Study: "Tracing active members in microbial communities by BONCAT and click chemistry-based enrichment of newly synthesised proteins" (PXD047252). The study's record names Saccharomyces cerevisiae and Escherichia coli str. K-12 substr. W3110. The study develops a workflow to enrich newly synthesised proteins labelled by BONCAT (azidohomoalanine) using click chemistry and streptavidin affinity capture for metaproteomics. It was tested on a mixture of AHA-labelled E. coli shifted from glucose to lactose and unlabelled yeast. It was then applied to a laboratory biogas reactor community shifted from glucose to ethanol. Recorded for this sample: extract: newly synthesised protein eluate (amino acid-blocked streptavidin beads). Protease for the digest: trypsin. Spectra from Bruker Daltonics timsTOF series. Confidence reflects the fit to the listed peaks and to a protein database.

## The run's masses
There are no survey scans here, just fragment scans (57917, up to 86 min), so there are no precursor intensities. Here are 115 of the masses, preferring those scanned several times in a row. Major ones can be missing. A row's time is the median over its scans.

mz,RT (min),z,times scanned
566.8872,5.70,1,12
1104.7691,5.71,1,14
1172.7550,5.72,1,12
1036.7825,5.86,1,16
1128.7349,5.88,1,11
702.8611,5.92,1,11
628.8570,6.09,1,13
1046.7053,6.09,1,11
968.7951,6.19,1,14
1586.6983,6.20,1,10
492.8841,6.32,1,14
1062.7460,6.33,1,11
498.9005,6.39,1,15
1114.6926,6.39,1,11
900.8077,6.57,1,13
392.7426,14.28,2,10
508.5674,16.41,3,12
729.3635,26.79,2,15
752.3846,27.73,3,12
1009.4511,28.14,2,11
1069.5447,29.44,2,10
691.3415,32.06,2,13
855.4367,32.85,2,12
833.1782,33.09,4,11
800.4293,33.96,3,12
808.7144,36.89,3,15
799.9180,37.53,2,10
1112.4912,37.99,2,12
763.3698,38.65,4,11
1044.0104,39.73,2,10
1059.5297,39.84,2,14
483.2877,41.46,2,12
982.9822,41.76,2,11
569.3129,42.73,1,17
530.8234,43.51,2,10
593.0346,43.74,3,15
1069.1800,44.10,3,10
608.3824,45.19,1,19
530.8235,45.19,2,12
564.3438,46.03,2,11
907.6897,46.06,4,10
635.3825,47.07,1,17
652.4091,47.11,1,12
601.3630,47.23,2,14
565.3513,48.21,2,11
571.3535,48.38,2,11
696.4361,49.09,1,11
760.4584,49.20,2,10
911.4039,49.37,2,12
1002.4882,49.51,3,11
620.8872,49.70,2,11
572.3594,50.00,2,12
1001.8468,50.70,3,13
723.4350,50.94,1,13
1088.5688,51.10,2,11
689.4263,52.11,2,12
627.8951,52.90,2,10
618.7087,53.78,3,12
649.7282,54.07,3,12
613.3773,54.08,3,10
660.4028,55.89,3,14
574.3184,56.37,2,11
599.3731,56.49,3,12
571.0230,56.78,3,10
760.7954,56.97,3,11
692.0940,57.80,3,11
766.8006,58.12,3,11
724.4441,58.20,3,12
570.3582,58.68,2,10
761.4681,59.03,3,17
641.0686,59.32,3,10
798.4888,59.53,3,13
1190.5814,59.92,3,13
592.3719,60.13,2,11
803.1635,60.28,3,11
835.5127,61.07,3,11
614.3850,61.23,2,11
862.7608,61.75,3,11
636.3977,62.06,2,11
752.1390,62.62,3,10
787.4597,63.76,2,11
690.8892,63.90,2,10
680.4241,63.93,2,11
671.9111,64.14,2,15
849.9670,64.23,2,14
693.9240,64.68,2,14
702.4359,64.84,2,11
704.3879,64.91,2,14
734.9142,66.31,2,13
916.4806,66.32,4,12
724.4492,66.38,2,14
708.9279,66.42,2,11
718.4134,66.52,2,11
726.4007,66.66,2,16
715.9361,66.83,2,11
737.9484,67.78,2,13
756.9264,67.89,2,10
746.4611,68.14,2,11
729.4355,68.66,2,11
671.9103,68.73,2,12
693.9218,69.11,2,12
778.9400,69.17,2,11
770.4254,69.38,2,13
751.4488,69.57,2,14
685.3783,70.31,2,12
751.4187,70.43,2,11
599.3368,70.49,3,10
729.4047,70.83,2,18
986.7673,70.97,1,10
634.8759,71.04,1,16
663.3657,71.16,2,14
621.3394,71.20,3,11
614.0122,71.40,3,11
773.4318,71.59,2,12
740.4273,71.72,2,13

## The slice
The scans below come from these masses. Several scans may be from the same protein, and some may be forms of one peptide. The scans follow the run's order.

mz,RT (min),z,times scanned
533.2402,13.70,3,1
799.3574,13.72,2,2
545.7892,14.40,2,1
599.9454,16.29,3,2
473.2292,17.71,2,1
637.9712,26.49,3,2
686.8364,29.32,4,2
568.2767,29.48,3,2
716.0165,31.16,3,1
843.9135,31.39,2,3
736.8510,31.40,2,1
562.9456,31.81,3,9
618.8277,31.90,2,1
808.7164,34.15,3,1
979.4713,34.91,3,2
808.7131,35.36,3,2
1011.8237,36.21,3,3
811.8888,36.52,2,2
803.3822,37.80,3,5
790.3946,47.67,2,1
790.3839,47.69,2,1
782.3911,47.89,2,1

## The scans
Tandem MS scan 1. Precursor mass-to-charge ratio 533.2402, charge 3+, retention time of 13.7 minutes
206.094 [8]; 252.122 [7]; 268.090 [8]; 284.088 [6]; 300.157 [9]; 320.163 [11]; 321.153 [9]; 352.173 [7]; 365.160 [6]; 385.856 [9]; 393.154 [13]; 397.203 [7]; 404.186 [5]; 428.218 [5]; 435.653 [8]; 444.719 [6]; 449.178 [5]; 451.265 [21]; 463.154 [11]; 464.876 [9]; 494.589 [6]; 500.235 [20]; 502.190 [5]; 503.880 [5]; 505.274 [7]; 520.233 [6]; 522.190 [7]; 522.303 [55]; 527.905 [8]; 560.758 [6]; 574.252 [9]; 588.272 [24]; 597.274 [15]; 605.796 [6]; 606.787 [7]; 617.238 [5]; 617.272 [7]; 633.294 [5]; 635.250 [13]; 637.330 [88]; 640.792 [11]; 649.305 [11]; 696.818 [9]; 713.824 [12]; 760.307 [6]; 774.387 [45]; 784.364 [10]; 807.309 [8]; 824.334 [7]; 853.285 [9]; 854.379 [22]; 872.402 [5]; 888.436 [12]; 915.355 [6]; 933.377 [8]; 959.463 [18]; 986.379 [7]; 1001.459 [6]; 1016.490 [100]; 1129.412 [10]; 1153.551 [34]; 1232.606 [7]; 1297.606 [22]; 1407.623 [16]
Fragment assignments: y3 (451.265), y4 (522.303), y5 (637.330), y6 (774.387), y7 (888.436), y7(2+) (444.719), y8 (959.463), y9 (1016.490), y10 (1153.551), y11(2+) (605.796), y12 (1297.606), y12(2+) (649.305), y13(2+) (713.824), b9 (824.334), y2-NH3 (321.153), y4-NH3 (505.274), y9-NH3(2+) (500.235), y11-NH3(2+) (597.274), y12-NH3(2+) (640.792), b3-NH3 (284.088), b9-NH3 (807.309), int. DAL (300.157)
Call: GNESGHGANHDALYR (confidence 0.99)
Protein: Beta-galactosidase (lacZ, P00722)

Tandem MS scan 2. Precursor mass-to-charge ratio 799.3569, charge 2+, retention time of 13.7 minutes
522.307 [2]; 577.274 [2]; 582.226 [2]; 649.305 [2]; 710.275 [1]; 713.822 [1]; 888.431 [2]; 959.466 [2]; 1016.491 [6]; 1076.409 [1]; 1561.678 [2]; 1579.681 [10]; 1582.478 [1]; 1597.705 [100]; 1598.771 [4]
Same neutral mass as scan 1, at another charge and at about the same time. Recurring here: scan 1's y4, y7, y8, y9, y12(2+) and y13(2+).
Fragment assignments: y4 (522.307), y7 (888.431), y8 (959.466), y9 (1016.491), y10(2+) (577.274), y12(2+) (649.305), y13(2+) (713.822), b6 (582.226), b8 (710.275), b11 (1076.409), precursor (1597.705)
Call: GNESGHGANHDALYR (confidence 0.99)
Protein: Beta-galactosidase (lacZ, P00722)

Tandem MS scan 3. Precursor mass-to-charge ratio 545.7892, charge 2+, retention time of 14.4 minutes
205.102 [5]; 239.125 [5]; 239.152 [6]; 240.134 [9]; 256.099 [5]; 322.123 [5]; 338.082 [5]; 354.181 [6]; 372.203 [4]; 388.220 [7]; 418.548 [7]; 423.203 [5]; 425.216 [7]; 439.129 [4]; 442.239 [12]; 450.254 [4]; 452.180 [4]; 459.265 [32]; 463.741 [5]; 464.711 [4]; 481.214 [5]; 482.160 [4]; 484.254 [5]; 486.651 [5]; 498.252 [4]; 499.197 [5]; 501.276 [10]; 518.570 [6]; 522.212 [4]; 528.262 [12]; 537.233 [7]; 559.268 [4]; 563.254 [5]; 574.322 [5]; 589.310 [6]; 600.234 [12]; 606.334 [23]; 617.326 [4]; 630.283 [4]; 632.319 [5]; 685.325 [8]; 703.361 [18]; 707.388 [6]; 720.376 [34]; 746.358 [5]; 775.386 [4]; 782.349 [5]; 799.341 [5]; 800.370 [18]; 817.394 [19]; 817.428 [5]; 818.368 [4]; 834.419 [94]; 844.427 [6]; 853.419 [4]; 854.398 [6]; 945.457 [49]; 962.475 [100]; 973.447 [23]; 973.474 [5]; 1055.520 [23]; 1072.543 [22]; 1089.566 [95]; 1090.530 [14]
Fragment assignments: y4 (459.265), y5 (606.334), y6 (720.376), y7 (834.419), y8 (962.475), b5 (632.319), b6 (746.358), b7 (817.394), y4-NH3 (442.239), y5-NH3 (589.310), y6-NH3 (703.361), y8-NH3 (945.457), b2-H2O (239.152), b2-NH3 (240.134), b3-NH3 (354.181), b7-NH3 (800.370)
Call: KQNNFNAVR (confidence 0.99)
Protein: Beta-galactosidase (lacZ, P00722)

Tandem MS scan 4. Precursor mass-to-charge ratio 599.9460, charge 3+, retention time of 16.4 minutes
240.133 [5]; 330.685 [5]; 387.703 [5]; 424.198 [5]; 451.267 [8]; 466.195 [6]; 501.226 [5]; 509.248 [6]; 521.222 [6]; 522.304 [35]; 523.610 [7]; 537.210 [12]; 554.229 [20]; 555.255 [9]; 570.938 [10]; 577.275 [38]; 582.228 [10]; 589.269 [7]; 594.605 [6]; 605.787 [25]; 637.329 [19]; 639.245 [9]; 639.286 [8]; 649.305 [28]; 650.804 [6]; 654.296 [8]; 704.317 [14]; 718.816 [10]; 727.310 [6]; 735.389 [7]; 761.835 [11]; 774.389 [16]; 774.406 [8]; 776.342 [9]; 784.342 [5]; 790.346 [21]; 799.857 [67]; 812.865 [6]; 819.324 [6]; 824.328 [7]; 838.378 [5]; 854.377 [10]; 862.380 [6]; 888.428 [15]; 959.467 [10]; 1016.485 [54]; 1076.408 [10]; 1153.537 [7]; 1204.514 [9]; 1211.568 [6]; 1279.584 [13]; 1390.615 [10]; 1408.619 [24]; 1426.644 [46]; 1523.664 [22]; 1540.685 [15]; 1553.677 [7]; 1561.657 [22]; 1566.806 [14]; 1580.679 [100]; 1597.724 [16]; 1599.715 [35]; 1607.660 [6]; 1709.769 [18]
Against scan 2, the neutral mass is about 200.12 Da heavier. The peaks in common include that scan's y4, y7, y8, y9, y10(2+) and y12(2+).
Fragment assignments: y3 (451.267), y4 (522.304), y5 (637.329), y6 (774.389), y6(2+) (387.703), y7 (888.428), y8 (959.467), y9 (1016.485), y10 (1153.537), y10(2+) (577.275), y11(2+) (605.787), y12(2+) (649.305), y13 (1426.644), y14 (1540.685), y15 (1597.724), y16(3+) (570.938), b5 (501.226), y12-H2O (1279.584), y13-H2O (1408.619), y14-NH3 (1523.664), y14-H2O(2+) (761.835), y15-NH3 (1580.679), y15-H2O(2+) (790.346), b3-H2O (240.133)
Call: SLGNESGHGANHDALYR (confidence 0.99)
Protein: Beta-galactosidase (lacZ, P00722)

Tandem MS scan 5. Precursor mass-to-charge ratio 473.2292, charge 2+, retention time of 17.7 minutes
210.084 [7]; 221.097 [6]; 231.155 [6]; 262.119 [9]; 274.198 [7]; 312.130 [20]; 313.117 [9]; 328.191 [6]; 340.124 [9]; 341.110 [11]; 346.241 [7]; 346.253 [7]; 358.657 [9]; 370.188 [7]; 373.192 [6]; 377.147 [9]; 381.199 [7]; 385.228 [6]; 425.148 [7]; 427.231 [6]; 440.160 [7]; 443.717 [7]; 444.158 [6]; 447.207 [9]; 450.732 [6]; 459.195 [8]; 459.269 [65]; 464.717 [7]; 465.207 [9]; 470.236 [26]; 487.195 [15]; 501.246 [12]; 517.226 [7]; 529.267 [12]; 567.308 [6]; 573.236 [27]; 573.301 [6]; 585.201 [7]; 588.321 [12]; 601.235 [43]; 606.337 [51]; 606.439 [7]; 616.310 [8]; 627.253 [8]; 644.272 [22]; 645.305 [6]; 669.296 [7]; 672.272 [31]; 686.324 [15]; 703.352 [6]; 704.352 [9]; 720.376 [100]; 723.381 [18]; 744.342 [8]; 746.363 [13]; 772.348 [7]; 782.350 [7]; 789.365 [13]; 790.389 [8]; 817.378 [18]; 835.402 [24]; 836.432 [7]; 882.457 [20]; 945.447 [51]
Compared with scan 3, this peptide measures about 145.12 Da lighter. Recurring here: that scan's y4, y5 and y6. Moved by the same mass: that scan's b5 to 487.195 (b4 here), b6 to 601.235 (b5 here), b7 to 672.272 (b6 here).
Fragment assignments: y4 (459.269), y5 (606.337), y6 (720.376), b3 (340.124), b4 (487.195), b5 (601.235), b6 (672.272), y6-NH3 (703.352), a3 (312.130), a4 (459.195), a5 (573.236), a6 (644.272), precursor-NH3(2+) (464.717), precursor (945.447)
Call: [Gln->pyro-Glu]-QNNFNAVR (confidence 0.99)
Protein: Beta-galactosidase (lacZ, P00722)

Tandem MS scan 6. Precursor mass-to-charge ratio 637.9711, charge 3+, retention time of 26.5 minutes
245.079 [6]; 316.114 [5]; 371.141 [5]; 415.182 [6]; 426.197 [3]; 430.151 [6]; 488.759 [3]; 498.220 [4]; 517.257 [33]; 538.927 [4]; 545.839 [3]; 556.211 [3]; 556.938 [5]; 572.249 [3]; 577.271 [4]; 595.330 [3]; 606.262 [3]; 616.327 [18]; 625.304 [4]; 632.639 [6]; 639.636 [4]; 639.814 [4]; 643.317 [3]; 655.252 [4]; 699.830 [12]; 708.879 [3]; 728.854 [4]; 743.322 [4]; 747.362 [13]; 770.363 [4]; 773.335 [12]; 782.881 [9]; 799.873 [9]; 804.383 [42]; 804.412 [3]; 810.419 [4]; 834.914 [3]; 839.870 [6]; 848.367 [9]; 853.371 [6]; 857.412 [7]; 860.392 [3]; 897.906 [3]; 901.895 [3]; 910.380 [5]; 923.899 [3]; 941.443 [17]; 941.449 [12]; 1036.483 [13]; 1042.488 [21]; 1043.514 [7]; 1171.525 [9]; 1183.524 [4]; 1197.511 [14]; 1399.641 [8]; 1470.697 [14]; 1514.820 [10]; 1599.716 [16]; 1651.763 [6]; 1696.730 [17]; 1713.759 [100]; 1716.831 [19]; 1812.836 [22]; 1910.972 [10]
Fragment assignments: y4 (517.257), y5 (616.327), y6 (747.362), y7 (804.383), y8 (941.443), y9 (1042.488), y10 (1171.525), y12(2+) (699.830), y14(2+) (799.873), y15 (1713.759), y16 (1812.836), y10-H2O(2+) (577.271), y15-NH3 (1696.730), y16-H2O(2+) (897.906), b16-H2O(2+) (860.392), int. DEA (316.114), int. VDEA (415.182)
Call: VVDEANIETHGMVPMNR (confidence 0.99)
Protein: Beta-galactosidase (lacZ, P00722)

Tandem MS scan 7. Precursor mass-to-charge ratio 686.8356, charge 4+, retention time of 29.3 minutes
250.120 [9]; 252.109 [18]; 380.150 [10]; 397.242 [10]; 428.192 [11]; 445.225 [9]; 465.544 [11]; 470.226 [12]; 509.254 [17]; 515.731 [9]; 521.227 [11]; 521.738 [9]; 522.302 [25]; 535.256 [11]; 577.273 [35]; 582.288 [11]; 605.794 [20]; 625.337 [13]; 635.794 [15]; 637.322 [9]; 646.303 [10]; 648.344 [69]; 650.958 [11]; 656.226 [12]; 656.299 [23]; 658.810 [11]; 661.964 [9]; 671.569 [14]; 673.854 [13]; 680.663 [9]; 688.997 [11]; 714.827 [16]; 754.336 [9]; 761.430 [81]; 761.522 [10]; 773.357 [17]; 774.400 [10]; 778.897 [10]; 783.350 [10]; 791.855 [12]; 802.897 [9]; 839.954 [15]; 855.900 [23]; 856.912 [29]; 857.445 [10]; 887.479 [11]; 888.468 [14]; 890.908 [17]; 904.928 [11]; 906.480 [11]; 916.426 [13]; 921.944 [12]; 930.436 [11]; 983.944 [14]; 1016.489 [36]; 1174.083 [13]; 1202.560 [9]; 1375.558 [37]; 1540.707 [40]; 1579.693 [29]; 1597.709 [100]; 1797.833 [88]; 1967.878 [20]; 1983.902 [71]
Against scan 4, this peptide measures about 946.50 Da heavier. Recurring here: scan 4's y4, y5, y6, y9, y10(2+), y11(2+), y14 and y15.
Fragment assignments: y4 (522.302), y5 (637.322), y6 (774.400), y9 (1016.489), y10(2+) (577.273), y11(2+) (605.794), y14 (1540.707), y15 (1597.709), y16(2+) (855.900), y17 (1797.833), y18 (1983.902), y18(3+) (661.964), b2 (252.109), b5 (535.256), b6 (648.344), b7 (761.430), y15-H2O (1579.693), y17-NH3(2+) (890.908), y18-NH3(2+) (983.944), b9-NH3(2+) (509.254), int. PSVI (397.242)
Call: NHPSVIIWSLGNESGHGANHDALYR (confidence 0.99)
Protein: Beta-galactosidase (lacZ, P00722)

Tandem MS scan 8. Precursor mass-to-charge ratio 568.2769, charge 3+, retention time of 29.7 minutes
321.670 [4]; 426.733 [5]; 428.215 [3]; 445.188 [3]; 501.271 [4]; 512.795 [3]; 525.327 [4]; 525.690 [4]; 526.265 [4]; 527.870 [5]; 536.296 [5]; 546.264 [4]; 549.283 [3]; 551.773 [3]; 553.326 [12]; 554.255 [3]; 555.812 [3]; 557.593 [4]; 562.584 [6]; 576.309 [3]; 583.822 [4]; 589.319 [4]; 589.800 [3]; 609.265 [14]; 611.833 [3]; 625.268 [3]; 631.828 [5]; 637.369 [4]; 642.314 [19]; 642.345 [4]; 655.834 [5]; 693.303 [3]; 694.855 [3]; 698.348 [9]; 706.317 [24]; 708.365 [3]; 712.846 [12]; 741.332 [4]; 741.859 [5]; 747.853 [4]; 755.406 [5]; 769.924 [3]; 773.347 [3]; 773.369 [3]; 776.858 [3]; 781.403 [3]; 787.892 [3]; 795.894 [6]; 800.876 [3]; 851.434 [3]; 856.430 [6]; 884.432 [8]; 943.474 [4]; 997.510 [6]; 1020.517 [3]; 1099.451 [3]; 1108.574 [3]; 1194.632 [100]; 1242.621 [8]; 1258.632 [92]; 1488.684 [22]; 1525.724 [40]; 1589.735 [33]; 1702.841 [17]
Fragment assignments: y5 (609.265), y6 (706.317), y10 (1258.632), y12 (1488.684), y13 (1589.735), b4 (445.188), b6 (698.348), b7 (884.432), b8 (997.510), y7-CH4SO (755.406), y10-CH4SO (1194.632), a7 (856.430), int. PRWL (553.326)
Call: LTDDPRWLPAM[Oxidation]SER (confidence 0.99)
Protein: Beta-galactosidase (lacZ, P00722)

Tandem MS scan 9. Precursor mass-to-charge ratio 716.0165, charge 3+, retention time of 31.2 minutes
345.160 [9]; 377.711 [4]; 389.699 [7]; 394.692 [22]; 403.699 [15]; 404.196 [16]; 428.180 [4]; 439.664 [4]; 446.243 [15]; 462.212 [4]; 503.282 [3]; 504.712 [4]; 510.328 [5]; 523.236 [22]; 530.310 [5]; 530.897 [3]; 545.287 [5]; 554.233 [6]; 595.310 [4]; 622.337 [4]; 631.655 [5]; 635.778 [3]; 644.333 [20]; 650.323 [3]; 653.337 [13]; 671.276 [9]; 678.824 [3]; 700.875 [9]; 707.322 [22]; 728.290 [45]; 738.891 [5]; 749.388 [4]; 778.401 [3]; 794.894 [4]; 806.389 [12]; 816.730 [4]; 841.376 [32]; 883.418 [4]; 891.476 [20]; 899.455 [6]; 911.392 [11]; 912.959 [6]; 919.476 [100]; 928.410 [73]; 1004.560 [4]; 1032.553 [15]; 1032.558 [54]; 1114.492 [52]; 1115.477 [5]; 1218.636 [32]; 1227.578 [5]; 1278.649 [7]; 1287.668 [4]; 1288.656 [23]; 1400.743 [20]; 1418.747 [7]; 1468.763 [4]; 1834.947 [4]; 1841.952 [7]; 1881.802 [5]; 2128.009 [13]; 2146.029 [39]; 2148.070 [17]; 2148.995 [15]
Fragment assignments: y7 (671.276), y8 (728.290), y9 (841.376), y10 (928.410), y11 (1114.492), y12 (1227.578), b4 (523.236), b6 (707.322), b7 (806.389), b7(2+) (403.699), b8 (919.476), b9 (1032.558), b10 (1218.636), b11(2+) (653.337), b12 (1418.747), y10-NH3 (911.392), b6-H2O(2+) (345.160), b7-H2O(2+) (394.692), b11-H2O (1287.668), b11-H2O(2+) (644.333), b12-H2O (1400.743), b12-H2O(2+) (700.875), a8 (891.476), a9 (1004.560), precursor (2146.029), int. PSVII (510.328), b7(2+)+i (404.196)
Call: DRNHPSVIIWSLGNESGHGA (confidence 0.90)
Protein: Beta-galactosidase (lacZ, P00722)

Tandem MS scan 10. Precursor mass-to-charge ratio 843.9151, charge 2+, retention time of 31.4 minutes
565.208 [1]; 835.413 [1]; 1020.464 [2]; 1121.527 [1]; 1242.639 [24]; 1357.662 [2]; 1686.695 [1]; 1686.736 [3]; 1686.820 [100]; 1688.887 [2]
Fragment assignments: y10 (1242.639), y11 (1357.662), precursor-NH3(2+) (835.413), precursor (1686.820)
Call: LTDDPRWLPAMSER (confidence 0.60)
Protein: Beta-galactosidase (lacZ, P00722), if the peptide is right

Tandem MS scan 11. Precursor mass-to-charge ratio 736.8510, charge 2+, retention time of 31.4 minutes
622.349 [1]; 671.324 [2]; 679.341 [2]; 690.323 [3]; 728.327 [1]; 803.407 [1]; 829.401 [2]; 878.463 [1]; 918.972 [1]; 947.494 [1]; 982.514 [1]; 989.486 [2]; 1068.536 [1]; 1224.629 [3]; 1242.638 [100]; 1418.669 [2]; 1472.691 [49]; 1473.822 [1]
Fragment assignments: y6 (690.323), y7 (803.407), y8 (989.486), y10 (1242.638), y11(2+) (679.341), y10-H2O (1224.629), precursor (1472.691)
Call: DDPRWLPAMSER (confidence 0.90)
Protein: Beta-galactosidase (lacZ, P00722)

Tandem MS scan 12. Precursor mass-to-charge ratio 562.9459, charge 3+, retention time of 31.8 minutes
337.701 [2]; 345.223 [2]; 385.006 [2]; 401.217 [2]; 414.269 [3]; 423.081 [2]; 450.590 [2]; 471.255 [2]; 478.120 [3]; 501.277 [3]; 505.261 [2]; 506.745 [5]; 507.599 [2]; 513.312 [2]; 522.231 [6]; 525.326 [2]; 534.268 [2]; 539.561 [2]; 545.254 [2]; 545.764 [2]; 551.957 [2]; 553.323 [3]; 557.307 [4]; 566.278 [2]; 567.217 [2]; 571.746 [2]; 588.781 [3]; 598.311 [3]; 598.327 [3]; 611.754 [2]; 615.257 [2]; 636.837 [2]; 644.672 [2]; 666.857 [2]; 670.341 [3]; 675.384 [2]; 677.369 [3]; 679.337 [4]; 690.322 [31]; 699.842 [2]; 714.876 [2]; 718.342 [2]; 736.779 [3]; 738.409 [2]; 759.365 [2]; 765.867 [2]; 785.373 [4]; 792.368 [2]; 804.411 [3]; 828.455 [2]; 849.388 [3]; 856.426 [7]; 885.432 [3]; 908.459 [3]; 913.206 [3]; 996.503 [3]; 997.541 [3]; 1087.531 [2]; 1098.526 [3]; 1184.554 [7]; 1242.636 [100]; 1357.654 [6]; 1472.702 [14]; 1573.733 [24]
Against scan 8, the neutral mass is about 15.99 Da lighter. Shifted by that mass: scan 8's y6 to 690.322, y10 to 1242.636, y12 to 1472.702, y13 to 1573.733.
Fragment assignments: y4 (522.231), y6 (690.322), y10 (1242.636), y11 (1357.654), y11(2+) (679.337), y12 (1472.702), y13 (1573.733), int. PRWL (553.323)
Call: LTDDPRWLPAMSER (confidence 0.90)
Protein: Beta-galactosidase (lacZ, P00722)

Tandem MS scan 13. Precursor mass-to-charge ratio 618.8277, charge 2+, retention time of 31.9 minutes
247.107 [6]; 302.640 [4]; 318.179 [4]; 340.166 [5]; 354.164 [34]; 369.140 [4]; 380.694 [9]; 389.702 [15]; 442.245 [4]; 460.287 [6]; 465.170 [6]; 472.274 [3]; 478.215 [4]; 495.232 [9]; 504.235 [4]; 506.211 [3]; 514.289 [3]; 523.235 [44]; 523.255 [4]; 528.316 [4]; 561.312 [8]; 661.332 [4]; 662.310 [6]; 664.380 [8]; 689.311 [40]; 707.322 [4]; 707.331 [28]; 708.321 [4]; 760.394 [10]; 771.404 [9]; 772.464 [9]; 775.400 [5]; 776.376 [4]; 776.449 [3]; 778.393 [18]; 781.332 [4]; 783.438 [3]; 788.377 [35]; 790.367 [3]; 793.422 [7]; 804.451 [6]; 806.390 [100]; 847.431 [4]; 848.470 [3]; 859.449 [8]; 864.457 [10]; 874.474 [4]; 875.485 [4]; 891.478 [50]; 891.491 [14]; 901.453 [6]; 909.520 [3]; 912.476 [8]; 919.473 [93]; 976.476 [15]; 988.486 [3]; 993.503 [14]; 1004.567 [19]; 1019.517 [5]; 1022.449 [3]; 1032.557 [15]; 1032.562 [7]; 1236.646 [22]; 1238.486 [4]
Relative to scan 9, this peptide measures about 909.39 Da lighter. Recurring here: that scan's b4, b6, b7, b8 and b9.
Fragment assignments: y2 (318.179), y9(2+) (561.312), b4 (523.235), b6 (707.322), b6(2+) (354.164), b7 (806.390), b8 (919.473), b9 (1032.557), b4-NH3 (506.211), b6-H2O (689.311), b7-H2O (788.377), a7 (778.393), a8 (891.478), a9 (1004.567), precursor (1236.646)
Call: DRNHPSVIIW (confidence 0.99)
Protein: Beta-galactosidase (lacZ, P00722)

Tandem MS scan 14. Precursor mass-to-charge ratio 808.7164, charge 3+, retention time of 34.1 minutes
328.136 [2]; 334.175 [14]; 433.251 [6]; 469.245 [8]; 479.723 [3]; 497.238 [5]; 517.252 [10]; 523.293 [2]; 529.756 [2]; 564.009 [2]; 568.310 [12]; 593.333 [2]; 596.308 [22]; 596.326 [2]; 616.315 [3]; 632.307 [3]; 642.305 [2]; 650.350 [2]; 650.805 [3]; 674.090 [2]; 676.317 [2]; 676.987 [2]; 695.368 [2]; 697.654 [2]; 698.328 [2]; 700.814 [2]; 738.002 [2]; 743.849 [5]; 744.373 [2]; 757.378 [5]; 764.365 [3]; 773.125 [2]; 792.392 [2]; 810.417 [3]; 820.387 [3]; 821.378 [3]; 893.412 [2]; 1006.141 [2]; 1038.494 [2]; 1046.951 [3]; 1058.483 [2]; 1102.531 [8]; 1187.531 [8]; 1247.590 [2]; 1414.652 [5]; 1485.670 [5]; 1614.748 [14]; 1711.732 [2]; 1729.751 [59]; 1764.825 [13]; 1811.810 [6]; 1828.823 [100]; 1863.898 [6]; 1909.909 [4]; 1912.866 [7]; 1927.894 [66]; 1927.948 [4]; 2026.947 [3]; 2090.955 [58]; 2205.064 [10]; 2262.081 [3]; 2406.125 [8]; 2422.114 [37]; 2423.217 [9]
Fragment assignments: y4 (517.252), y5 (616.315), y7 (820.387), y9 (1058.483), y9(2+) (529.756), y10 (1187.531), y11(2+) (650.805), y12 (1414.652), y13 (1485.670), y14 (1614.748), y15 (1729.751), y16 (1828.823), y17 (1927.894), y18 (2090.955), y18(3+) (697.654), y19(2+) (1102.531), b3 (334.175), b4 (497.238), b5 (596.308), b6 (695.368), b7 (810.417), y11-NH3(2+) (642.305), y15-H2O (1711.732), y16-CH4SO (1764.825), y16-NH3 (1811.810), y17-CH4SO (1863.898), y17-H2O (1909.909), y18-CH4SO (2026.947), b7-H2O (792.392), a4 (469.245), a5 (568.310)
Call: YGLYVVDEANIETHGM[Oxidation]VPMNR (confidence 0.99)
Protein: Beta-galactosidase (lacZ, P00722)

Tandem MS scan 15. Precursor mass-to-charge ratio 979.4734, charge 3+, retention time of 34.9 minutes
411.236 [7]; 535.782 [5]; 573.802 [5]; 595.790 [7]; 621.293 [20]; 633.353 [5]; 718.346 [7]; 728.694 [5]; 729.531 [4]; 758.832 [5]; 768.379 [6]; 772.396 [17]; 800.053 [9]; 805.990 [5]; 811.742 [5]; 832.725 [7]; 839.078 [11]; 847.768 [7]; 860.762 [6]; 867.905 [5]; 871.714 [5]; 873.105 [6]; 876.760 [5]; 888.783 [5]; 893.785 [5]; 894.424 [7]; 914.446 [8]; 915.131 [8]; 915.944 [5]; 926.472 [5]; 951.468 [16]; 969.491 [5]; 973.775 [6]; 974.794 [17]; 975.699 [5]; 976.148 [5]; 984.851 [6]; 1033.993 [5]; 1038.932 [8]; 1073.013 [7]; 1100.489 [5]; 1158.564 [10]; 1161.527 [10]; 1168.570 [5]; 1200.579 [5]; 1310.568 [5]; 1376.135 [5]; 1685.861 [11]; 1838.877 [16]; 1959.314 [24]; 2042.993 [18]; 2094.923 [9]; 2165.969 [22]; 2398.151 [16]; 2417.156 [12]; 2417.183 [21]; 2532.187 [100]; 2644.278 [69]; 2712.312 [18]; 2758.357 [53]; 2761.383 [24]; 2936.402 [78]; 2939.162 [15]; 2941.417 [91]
Fragment assignments: y5 (621.293), y8 (894.424), b11(2+) (633.353), b14 (1685.861), b19 (2042.993), b22(2+) (1158.564), b23 (2417.183), b24 (2532.187), b26 (2758.357), b3-NH3 (411.236), b23-NH3(2+) (1200.579), precursor (2936.402)
Call: WIKSVDPSRPVQYEGGGADTTATDIIC[Carbamidomethyl] (confidence 0.85)
Protein: Beta-galactosidase (lacZ, P00722)

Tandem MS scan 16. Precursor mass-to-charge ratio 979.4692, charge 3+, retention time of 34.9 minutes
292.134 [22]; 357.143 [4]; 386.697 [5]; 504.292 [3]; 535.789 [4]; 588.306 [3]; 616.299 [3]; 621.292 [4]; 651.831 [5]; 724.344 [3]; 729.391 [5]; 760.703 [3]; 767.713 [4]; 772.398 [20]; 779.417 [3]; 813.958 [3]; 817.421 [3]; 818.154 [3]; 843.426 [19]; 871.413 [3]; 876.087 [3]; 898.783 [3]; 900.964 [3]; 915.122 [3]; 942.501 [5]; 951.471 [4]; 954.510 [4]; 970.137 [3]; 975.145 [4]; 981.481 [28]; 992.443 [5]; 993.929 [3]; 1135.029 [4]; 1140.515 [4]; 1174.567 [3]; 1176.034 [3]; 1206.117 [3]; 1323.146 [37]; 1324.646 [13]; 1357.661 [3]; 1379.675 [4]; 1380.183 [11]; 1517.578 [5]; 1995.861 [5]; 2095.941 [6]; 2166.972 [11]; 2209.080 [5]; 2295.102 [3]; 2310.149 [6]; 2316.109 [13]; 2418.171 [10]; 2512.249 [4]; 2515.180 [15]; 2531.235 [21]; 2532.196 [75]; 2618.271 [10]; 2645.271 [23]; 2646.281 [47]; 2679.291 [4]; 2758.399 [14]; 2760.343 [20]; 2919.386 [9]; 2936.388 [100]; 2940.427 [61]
Same precursor as scan 15 and at about the same time. Shared peaks include that scan's b24, b26 and y5.
Fragment assignments: y2 (292.134), y5 (621.292), b6 (729.391), b14(2+) (843.426), b22 (2316.109), b24 (2532.196), b25 (2645.271), b25(2+) (1323.146), b26 (2758.399), b26(2+) (1379.675), b24-NH3 (2515.180), precursor (2936.388), b26(2+)+i (1380.183), b25+i (2646.281)
Call: WIKSVDPSRPVQYEGGGADTTATDIIC[Carbamidomethyl] (confidence 0.60)
Protein: Beta-galactosidase (lacZ, P00722), if the peptide is right

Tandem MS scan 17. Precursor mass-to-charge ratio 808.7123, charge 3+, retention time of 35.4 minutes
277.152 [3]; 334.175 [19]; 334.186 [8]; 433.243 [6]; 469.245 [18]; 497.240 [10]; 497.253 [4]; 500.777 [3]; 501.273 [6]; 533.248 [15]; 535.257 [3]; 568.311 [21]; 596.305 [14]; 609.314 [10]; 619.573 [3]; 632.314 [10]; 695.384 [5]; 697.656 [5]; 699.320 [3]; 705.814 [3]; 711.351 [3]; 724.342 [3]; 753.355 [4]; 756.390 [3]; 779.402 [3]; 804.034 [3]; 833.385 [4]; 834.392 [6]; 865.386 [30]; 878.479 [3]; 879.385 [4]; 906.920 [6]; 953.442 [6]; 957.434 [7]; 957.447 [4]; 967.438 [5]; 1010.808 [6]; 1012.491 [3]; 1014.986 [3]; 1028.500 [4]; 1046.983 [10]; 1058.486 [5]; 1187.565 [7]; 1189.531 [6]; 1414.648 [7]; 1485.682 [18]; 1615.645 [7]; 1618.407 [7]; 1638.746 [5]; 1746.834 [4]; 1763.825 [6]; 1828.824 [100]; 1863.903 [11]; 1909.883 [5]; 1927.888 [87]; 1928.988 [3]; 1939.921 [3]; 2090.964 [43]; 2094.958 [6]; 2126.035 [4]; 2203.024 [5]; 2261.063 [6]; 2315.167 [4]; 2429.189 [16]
The same precursor as scan 14. A modification may sit on another residue here, which would move the fragments between the two sites. Recurring here: scan 14's b6, y9, y12, y13, y16, y17, y18 and y18(3+).
Fragment assignments: y4 (533.248), y5 (632.314), y8 (957.434), y9 (1058.486), y12 (1414.648), y13 (1485.682), y15(2+) (865.386), y16 (1828.824), y17 (1927.888), y18 (2090.964), y18(3+) (697.656), y20 (2261.063), b3 (334.175), b4 (497.240), b5 (596.305), b6 (695.384), y12-NH3(2+) (699.320), y15-CH4SO(2+) (833.385), y17-CH4SO (1863.903), y17-H2O (1909.883), a4 (469.245), a5 (568.311), int. LY (277.152), int. GLYV (433.243)
Call: YGLYVVDEANIETHGMVPM[Oxidation]NR (confidence 0.99)
Protein: Beta-galactosidase (lacZ, P00722)

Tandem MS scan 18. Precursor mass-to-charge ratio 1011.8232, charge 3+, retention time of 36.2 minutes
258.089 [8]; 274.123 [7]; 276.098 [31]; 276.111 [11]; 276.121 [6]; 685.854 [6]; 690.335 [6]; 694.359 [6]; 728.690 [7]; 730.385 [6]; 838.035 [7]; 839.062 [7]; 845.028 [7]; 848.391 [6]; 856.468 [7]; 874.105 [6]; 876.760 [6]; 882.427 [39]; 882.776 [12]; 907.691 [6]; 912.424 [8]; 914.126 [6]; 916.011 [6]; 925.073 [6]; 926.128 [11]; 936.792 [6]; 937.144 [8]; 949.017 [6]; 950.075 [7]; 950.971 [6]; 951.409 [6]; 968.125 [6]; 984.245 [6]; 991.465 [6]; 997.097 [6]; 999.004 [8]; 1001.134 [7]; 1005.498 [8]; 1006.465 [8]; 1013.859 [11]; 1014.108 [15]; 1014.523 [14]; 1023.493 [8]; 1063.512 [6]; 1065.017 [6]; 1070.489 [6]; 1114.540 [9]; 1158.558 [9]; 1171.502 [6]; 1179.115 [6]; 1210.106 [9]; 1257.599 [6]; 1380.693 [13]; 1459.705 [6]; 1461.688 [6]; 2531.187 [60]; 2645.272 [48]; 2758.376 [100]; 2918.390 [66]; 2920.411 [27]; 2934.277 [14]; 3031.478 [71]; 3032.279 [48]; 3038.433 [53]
Compared with scan 15, this peptide measures about 97.05 Da heavier. Recurring here: scan 15's b22(2+) and b26. Shifted by that mass: scan 15's y8 to 991.465 (y9 here).
Fragment assignments: y2 (276.098), y9 (991.465), b22(2+) (1158.558), b25 (2645.272), b26 (2758.376), b27 (2918.390), b27(2+) (1459.705), y2-H2O (258.089), b20-H2O(2+) (1063.512), b21-NH3(2+) (1114.540), b24-H2O(2+) (1257.599)
Call: WIKSVDPSRPVQYEGGGADTTATDIIC[Carbamidomethyl]P (confidence 0.60)
Protein: Beta-galactosidase (lacZ, P00722), if the peptide is right

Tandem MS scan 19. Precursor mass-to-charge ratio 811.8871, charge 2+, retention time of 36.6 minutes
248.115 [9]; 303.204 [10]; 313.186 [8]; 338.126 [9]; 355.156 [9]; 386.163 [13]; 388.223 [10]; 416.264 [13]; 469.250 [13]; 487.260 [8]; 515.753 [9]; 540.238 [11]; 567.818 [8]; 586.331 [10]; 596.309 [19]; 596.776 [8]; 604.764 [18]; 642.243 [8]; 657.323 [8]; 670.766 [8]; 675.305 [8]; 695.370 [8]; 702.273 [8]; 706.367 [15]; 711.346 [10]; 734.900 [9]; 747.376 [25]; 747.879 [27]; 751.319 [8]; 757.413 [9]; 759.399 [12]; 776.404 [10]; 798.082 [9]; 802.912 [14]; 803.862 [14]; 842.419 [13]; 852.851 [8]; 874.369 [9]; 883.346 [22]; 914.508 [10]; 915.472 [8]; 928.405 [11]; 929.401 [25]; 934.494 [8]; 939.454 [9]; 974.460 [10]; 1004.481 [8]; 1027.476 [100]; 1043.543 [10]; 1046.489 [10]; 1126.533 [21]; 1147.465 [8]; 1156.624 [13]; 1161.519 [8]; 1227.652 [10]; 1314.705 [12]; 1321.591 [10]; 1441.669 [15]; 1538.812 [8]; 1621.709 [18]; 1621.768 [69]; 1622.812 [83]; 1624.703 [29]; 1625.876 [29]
Against scan 17, the neutral mass is about 801.36 Da lighter. Recurring here: that scan's b5 and b6. Shifted by that mass: scan 17's y16 to 1027.476 (y9 here), y17 to 1126.533 (y10 here).
Fragment assignments: y3 (386.163), y8 (928.405), y9 (1027.476), y10 (1126.533), b5 (596.309), b6 (695.370), b8 (939.454), y13-H2O (1441.669)
Call: YGLYVVDEANIETH (confidence 0.80)
Protein: Beta-galactosidase (lacZ, P00722), if the peptide is right

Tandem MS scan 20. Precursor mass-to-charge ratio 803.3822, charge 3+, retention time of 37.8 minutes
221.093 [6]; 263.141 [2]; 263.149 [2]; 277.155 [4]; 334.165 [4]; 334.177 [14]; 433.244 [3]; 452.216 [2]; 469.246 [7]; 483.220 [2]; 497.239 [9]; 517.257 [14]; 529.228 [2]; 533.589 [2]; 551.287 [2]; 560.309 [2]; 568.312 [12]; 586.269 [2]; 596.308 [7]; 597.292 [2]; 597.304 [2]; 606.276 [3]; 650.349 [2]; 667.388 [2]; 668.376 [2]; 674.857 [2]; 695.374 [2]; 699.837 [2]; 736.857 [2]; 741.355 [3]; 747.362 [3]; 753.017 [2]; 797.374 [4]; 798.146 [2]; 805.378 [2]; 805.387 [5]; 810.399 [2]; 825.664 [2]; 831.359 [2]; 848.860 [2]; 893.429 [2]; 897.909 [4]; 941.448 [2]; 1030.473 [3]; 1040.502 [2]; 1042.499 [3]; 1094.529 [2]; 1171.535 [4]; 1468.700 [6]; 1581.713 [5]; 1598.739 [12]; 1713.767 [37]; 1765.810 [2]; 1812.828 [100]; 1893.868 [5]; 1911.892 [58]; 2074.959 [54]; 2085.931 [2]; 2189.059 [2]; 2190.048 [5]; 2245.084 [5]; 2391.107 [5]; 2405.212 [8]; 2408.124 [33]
Relative to scan 17, this peptide measures about 15.99 Da lighter. The peaks in common include that scan's b3, b4, b5 and b6. Moved by the same mass: that scan's y4 to 517.257, y8 to 941.448, y9 to 1042.499, y16 to 1812.828, y17 to 1911.892.
Fragment assignments: y4 (517.257), y6 (747.362), y8 (941.448), y9 (1042.499), y10 (1171.535), y10(2+) (586.269), y12(2+) (699.837), y14 (1598.739), y15 (1713.767), y16 (1812.828), y17 (1911.892), y18 (2074.959), y19(2+) (1094.529), y20 (2245.084), b2 (221.093), b3 (334.177), b4 (497.239), b5 (596.308), b6 (695.374), b7 (810.399), y14-NH3 (1581.713), y15-NH3(2+) (848.860), y16-H2O(2+) (897.909), y17-H2O (1893.868), a4 (469.246), a5 (568.312), precursor-H2O(3+) (797.374), precursor (2408.124), int. YV (263.141), int. LY (277.155), int. GLYV (433.244)
Call: YGLYVVDEANIETHGMVPMNR (confidence 0.99)
Protein: Beta-galactosidase (lacZ, P00722)

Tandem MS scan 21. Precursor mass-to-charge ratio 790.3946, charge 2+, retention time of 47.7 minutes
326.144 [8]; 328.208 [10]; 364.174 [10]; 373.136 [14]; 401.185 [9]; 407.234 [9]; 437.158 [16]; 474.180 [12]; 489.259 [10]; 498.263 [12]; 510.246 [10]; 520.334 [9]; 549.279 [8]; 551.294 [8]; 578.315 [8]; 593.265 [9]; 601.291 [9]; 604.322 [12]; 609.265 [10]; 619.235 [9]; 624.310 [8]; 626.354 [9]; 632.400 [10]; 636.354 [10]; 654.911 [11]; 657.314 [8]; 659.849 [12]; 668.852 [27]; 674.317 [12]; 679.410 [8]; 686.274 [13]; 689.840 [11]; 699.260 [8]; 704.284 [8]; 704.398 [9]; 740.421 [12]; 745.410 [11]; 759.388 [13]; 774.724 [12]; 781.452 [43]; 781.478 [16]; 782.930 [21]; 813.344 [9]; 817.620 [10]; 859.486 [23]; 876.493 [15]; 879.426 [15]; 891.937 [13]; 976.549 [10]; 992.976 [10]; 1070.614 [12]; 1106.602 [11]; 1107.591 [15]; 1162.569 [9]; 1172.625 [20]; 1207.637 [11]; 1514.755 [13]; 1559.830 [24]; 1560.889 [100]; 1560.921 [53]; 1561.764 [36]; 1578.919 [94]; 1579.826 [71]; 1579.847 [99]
Fragment assignments: -
Call: unknown

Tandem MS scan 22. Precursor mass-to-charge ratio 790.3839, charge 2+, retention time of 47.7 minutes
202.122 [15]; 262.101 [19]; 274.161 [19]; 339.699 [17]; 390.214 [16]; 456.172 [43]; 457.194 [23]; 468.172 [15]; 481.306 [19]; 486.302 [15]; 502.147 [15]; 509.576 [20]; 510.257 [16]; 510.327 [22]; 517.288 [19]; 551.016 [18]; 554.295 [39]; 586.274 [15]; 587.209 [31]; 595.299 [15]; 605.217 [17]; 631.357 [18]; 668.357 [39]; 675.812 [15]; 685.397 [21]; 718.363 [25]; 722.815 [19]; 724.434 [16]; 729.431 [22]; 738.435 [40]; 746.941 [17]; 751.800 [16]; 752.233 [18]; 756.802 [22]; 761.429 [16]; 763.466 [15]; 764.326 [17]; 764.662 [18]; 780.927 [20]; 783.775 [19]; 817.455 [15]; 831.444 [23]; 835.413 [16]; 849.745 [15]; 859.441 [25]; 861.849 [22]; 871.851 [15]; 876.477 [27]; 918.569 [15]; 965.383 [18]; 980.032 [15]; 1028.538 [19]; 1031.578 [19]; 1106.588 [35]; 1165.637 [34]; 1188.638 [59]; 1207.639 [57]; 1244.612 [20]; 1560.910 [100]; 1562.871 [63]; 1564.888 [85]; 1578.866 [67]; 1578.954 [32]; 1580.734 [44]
Fragment assignments: y7 (876.477), y9 (1106.588), y10 (1207.639), y11(2+) (668.357), b5 (605.217), y7-NH3 (859.441), b4-H2O (456.172), b5-H2O (587.209)
Call: DEQTMVQDILLM[Oxidation]K (confidence 0.70)
Protein: Beta-galactosidase (lacZ, P00722), if the peptide is right

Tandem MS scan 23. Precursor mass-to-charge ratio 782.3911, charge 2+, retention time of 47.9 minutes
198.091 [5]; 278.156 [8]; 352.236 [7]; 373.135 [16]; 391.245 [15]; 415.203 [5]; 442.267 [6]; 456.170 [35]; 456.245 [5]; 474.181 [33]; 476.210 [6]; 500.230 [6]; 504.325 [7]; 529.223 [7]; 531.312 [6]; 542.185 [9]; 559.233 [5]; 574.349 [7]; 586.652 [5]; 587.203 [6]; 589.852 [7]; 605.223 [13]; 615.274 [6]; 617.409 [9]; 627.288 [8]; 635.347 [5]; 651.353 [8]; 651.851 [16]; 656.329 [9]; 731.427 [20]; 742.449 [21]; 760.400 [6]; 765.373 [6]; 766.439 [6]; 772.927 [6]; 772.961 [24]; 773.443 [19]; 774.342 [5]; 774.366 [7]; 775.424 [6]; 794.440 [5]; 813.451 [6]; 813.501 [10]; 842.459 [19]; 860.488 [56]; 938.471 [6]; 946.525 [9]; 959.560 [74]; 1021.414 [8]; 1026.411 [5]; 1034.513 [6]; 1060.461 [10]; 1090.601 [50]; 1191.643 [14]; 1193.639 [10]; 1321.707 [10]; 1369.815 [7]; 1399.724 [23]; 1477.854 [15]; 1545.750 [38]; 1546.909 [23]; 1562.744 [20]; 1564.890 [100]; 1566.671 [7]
Fragment assignments: y2 (278.156), y4 (504.325), y5 (617.409), y7 (860.488), y8 (959.560), y9 (1090.601), y10 (1191.643), b3 (373.135), b4 (474.181), b5 (605.223), b9 (1060.461), y11-H2O(2+) (651.353), y11-NH3(2+) (651.851), b4-H2O (456.170), b5-H2O (587.203), int. VQDI (456.245)
Call: DEQTMVQDILLMK (confidence 0.99)
Protein: Beta-galactosidase (lacZ, P00722)

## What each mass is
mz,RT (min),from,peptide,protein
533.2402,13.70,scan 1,GNESGHGANHDALYR,lacZ
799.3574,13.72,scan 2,GNESGHGANHDALYR,lacZ
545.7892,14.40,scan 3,KQNNFNAVR,lacZ
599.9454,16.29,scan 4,SLGNESGHGANHDALYR,lacZ
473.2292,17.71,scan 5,[Gln->pyro-Glu]-QNNFNAVR,lacZ
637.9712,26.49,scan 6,VVDEANIETHGMVPMNR,lacZ
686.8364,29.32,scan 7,NHPSVIIWSLGNESGHGANHDALYR,lacZ
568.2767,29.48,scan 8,LTDDPRWLPAM[Oxidation]SER,lacZ
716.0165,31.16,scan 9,DRNHPSVIIWSLGNESGHGA,lacZ
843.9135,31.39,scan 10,LTDDPRWLPAMSER (uncertain),"lacZ, if the peptide is right"
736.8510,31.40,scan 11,DDPRWLPAMSER,lacZ
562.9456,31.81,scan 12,LTDDPRWLPAMSER,lacZ
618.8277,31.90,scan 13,DRNHPSVIIW,lacZ
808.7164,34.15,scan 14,YGLYVVDEANIETHGM[Oxidation]VPMNR,lacZ
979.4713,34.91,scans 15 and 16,WIKSVDPSRPVQYEGGGADTTATDIIC[Carbamidomethyl],lacZ
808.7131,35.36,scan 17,YGLYVVDEANIETHGMVPM[Oxidation]NR,lacZ
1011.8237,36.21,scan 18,WIKSVDPSRPVQYEGGGADTTATDIIC[Carbamidomethyl]P (uncertain),"lacZ, if the peptide is right"
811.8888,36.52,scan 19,YGLYVVDEANIETH (uncertain),"lacZ, if the peptide is right"
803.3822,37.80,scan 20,YGLYVVDEANIETHGMVPMNR,lacZ
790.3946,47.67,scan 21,unknown,-
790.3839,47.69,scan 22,DEQTMVQDILLM[Oxidation]K (uncertain),"lacZ, if the peptide is right"
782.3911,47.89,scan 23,DEQTMVQDILLMK,lacZ

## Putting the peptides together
- Scans 1, 2, 3, 4, 5, 6, 7, 8, 9, 11, 12, 13, 14, 15, 17, 20 and 23: 13 peptides of Beta-galactosidase (lacZ, P00722). These scans cover residues 369-389, 406-440 and 448-501 of its 1024 residues. Scans 10, 16, 18, 19 and 22 may belong here too.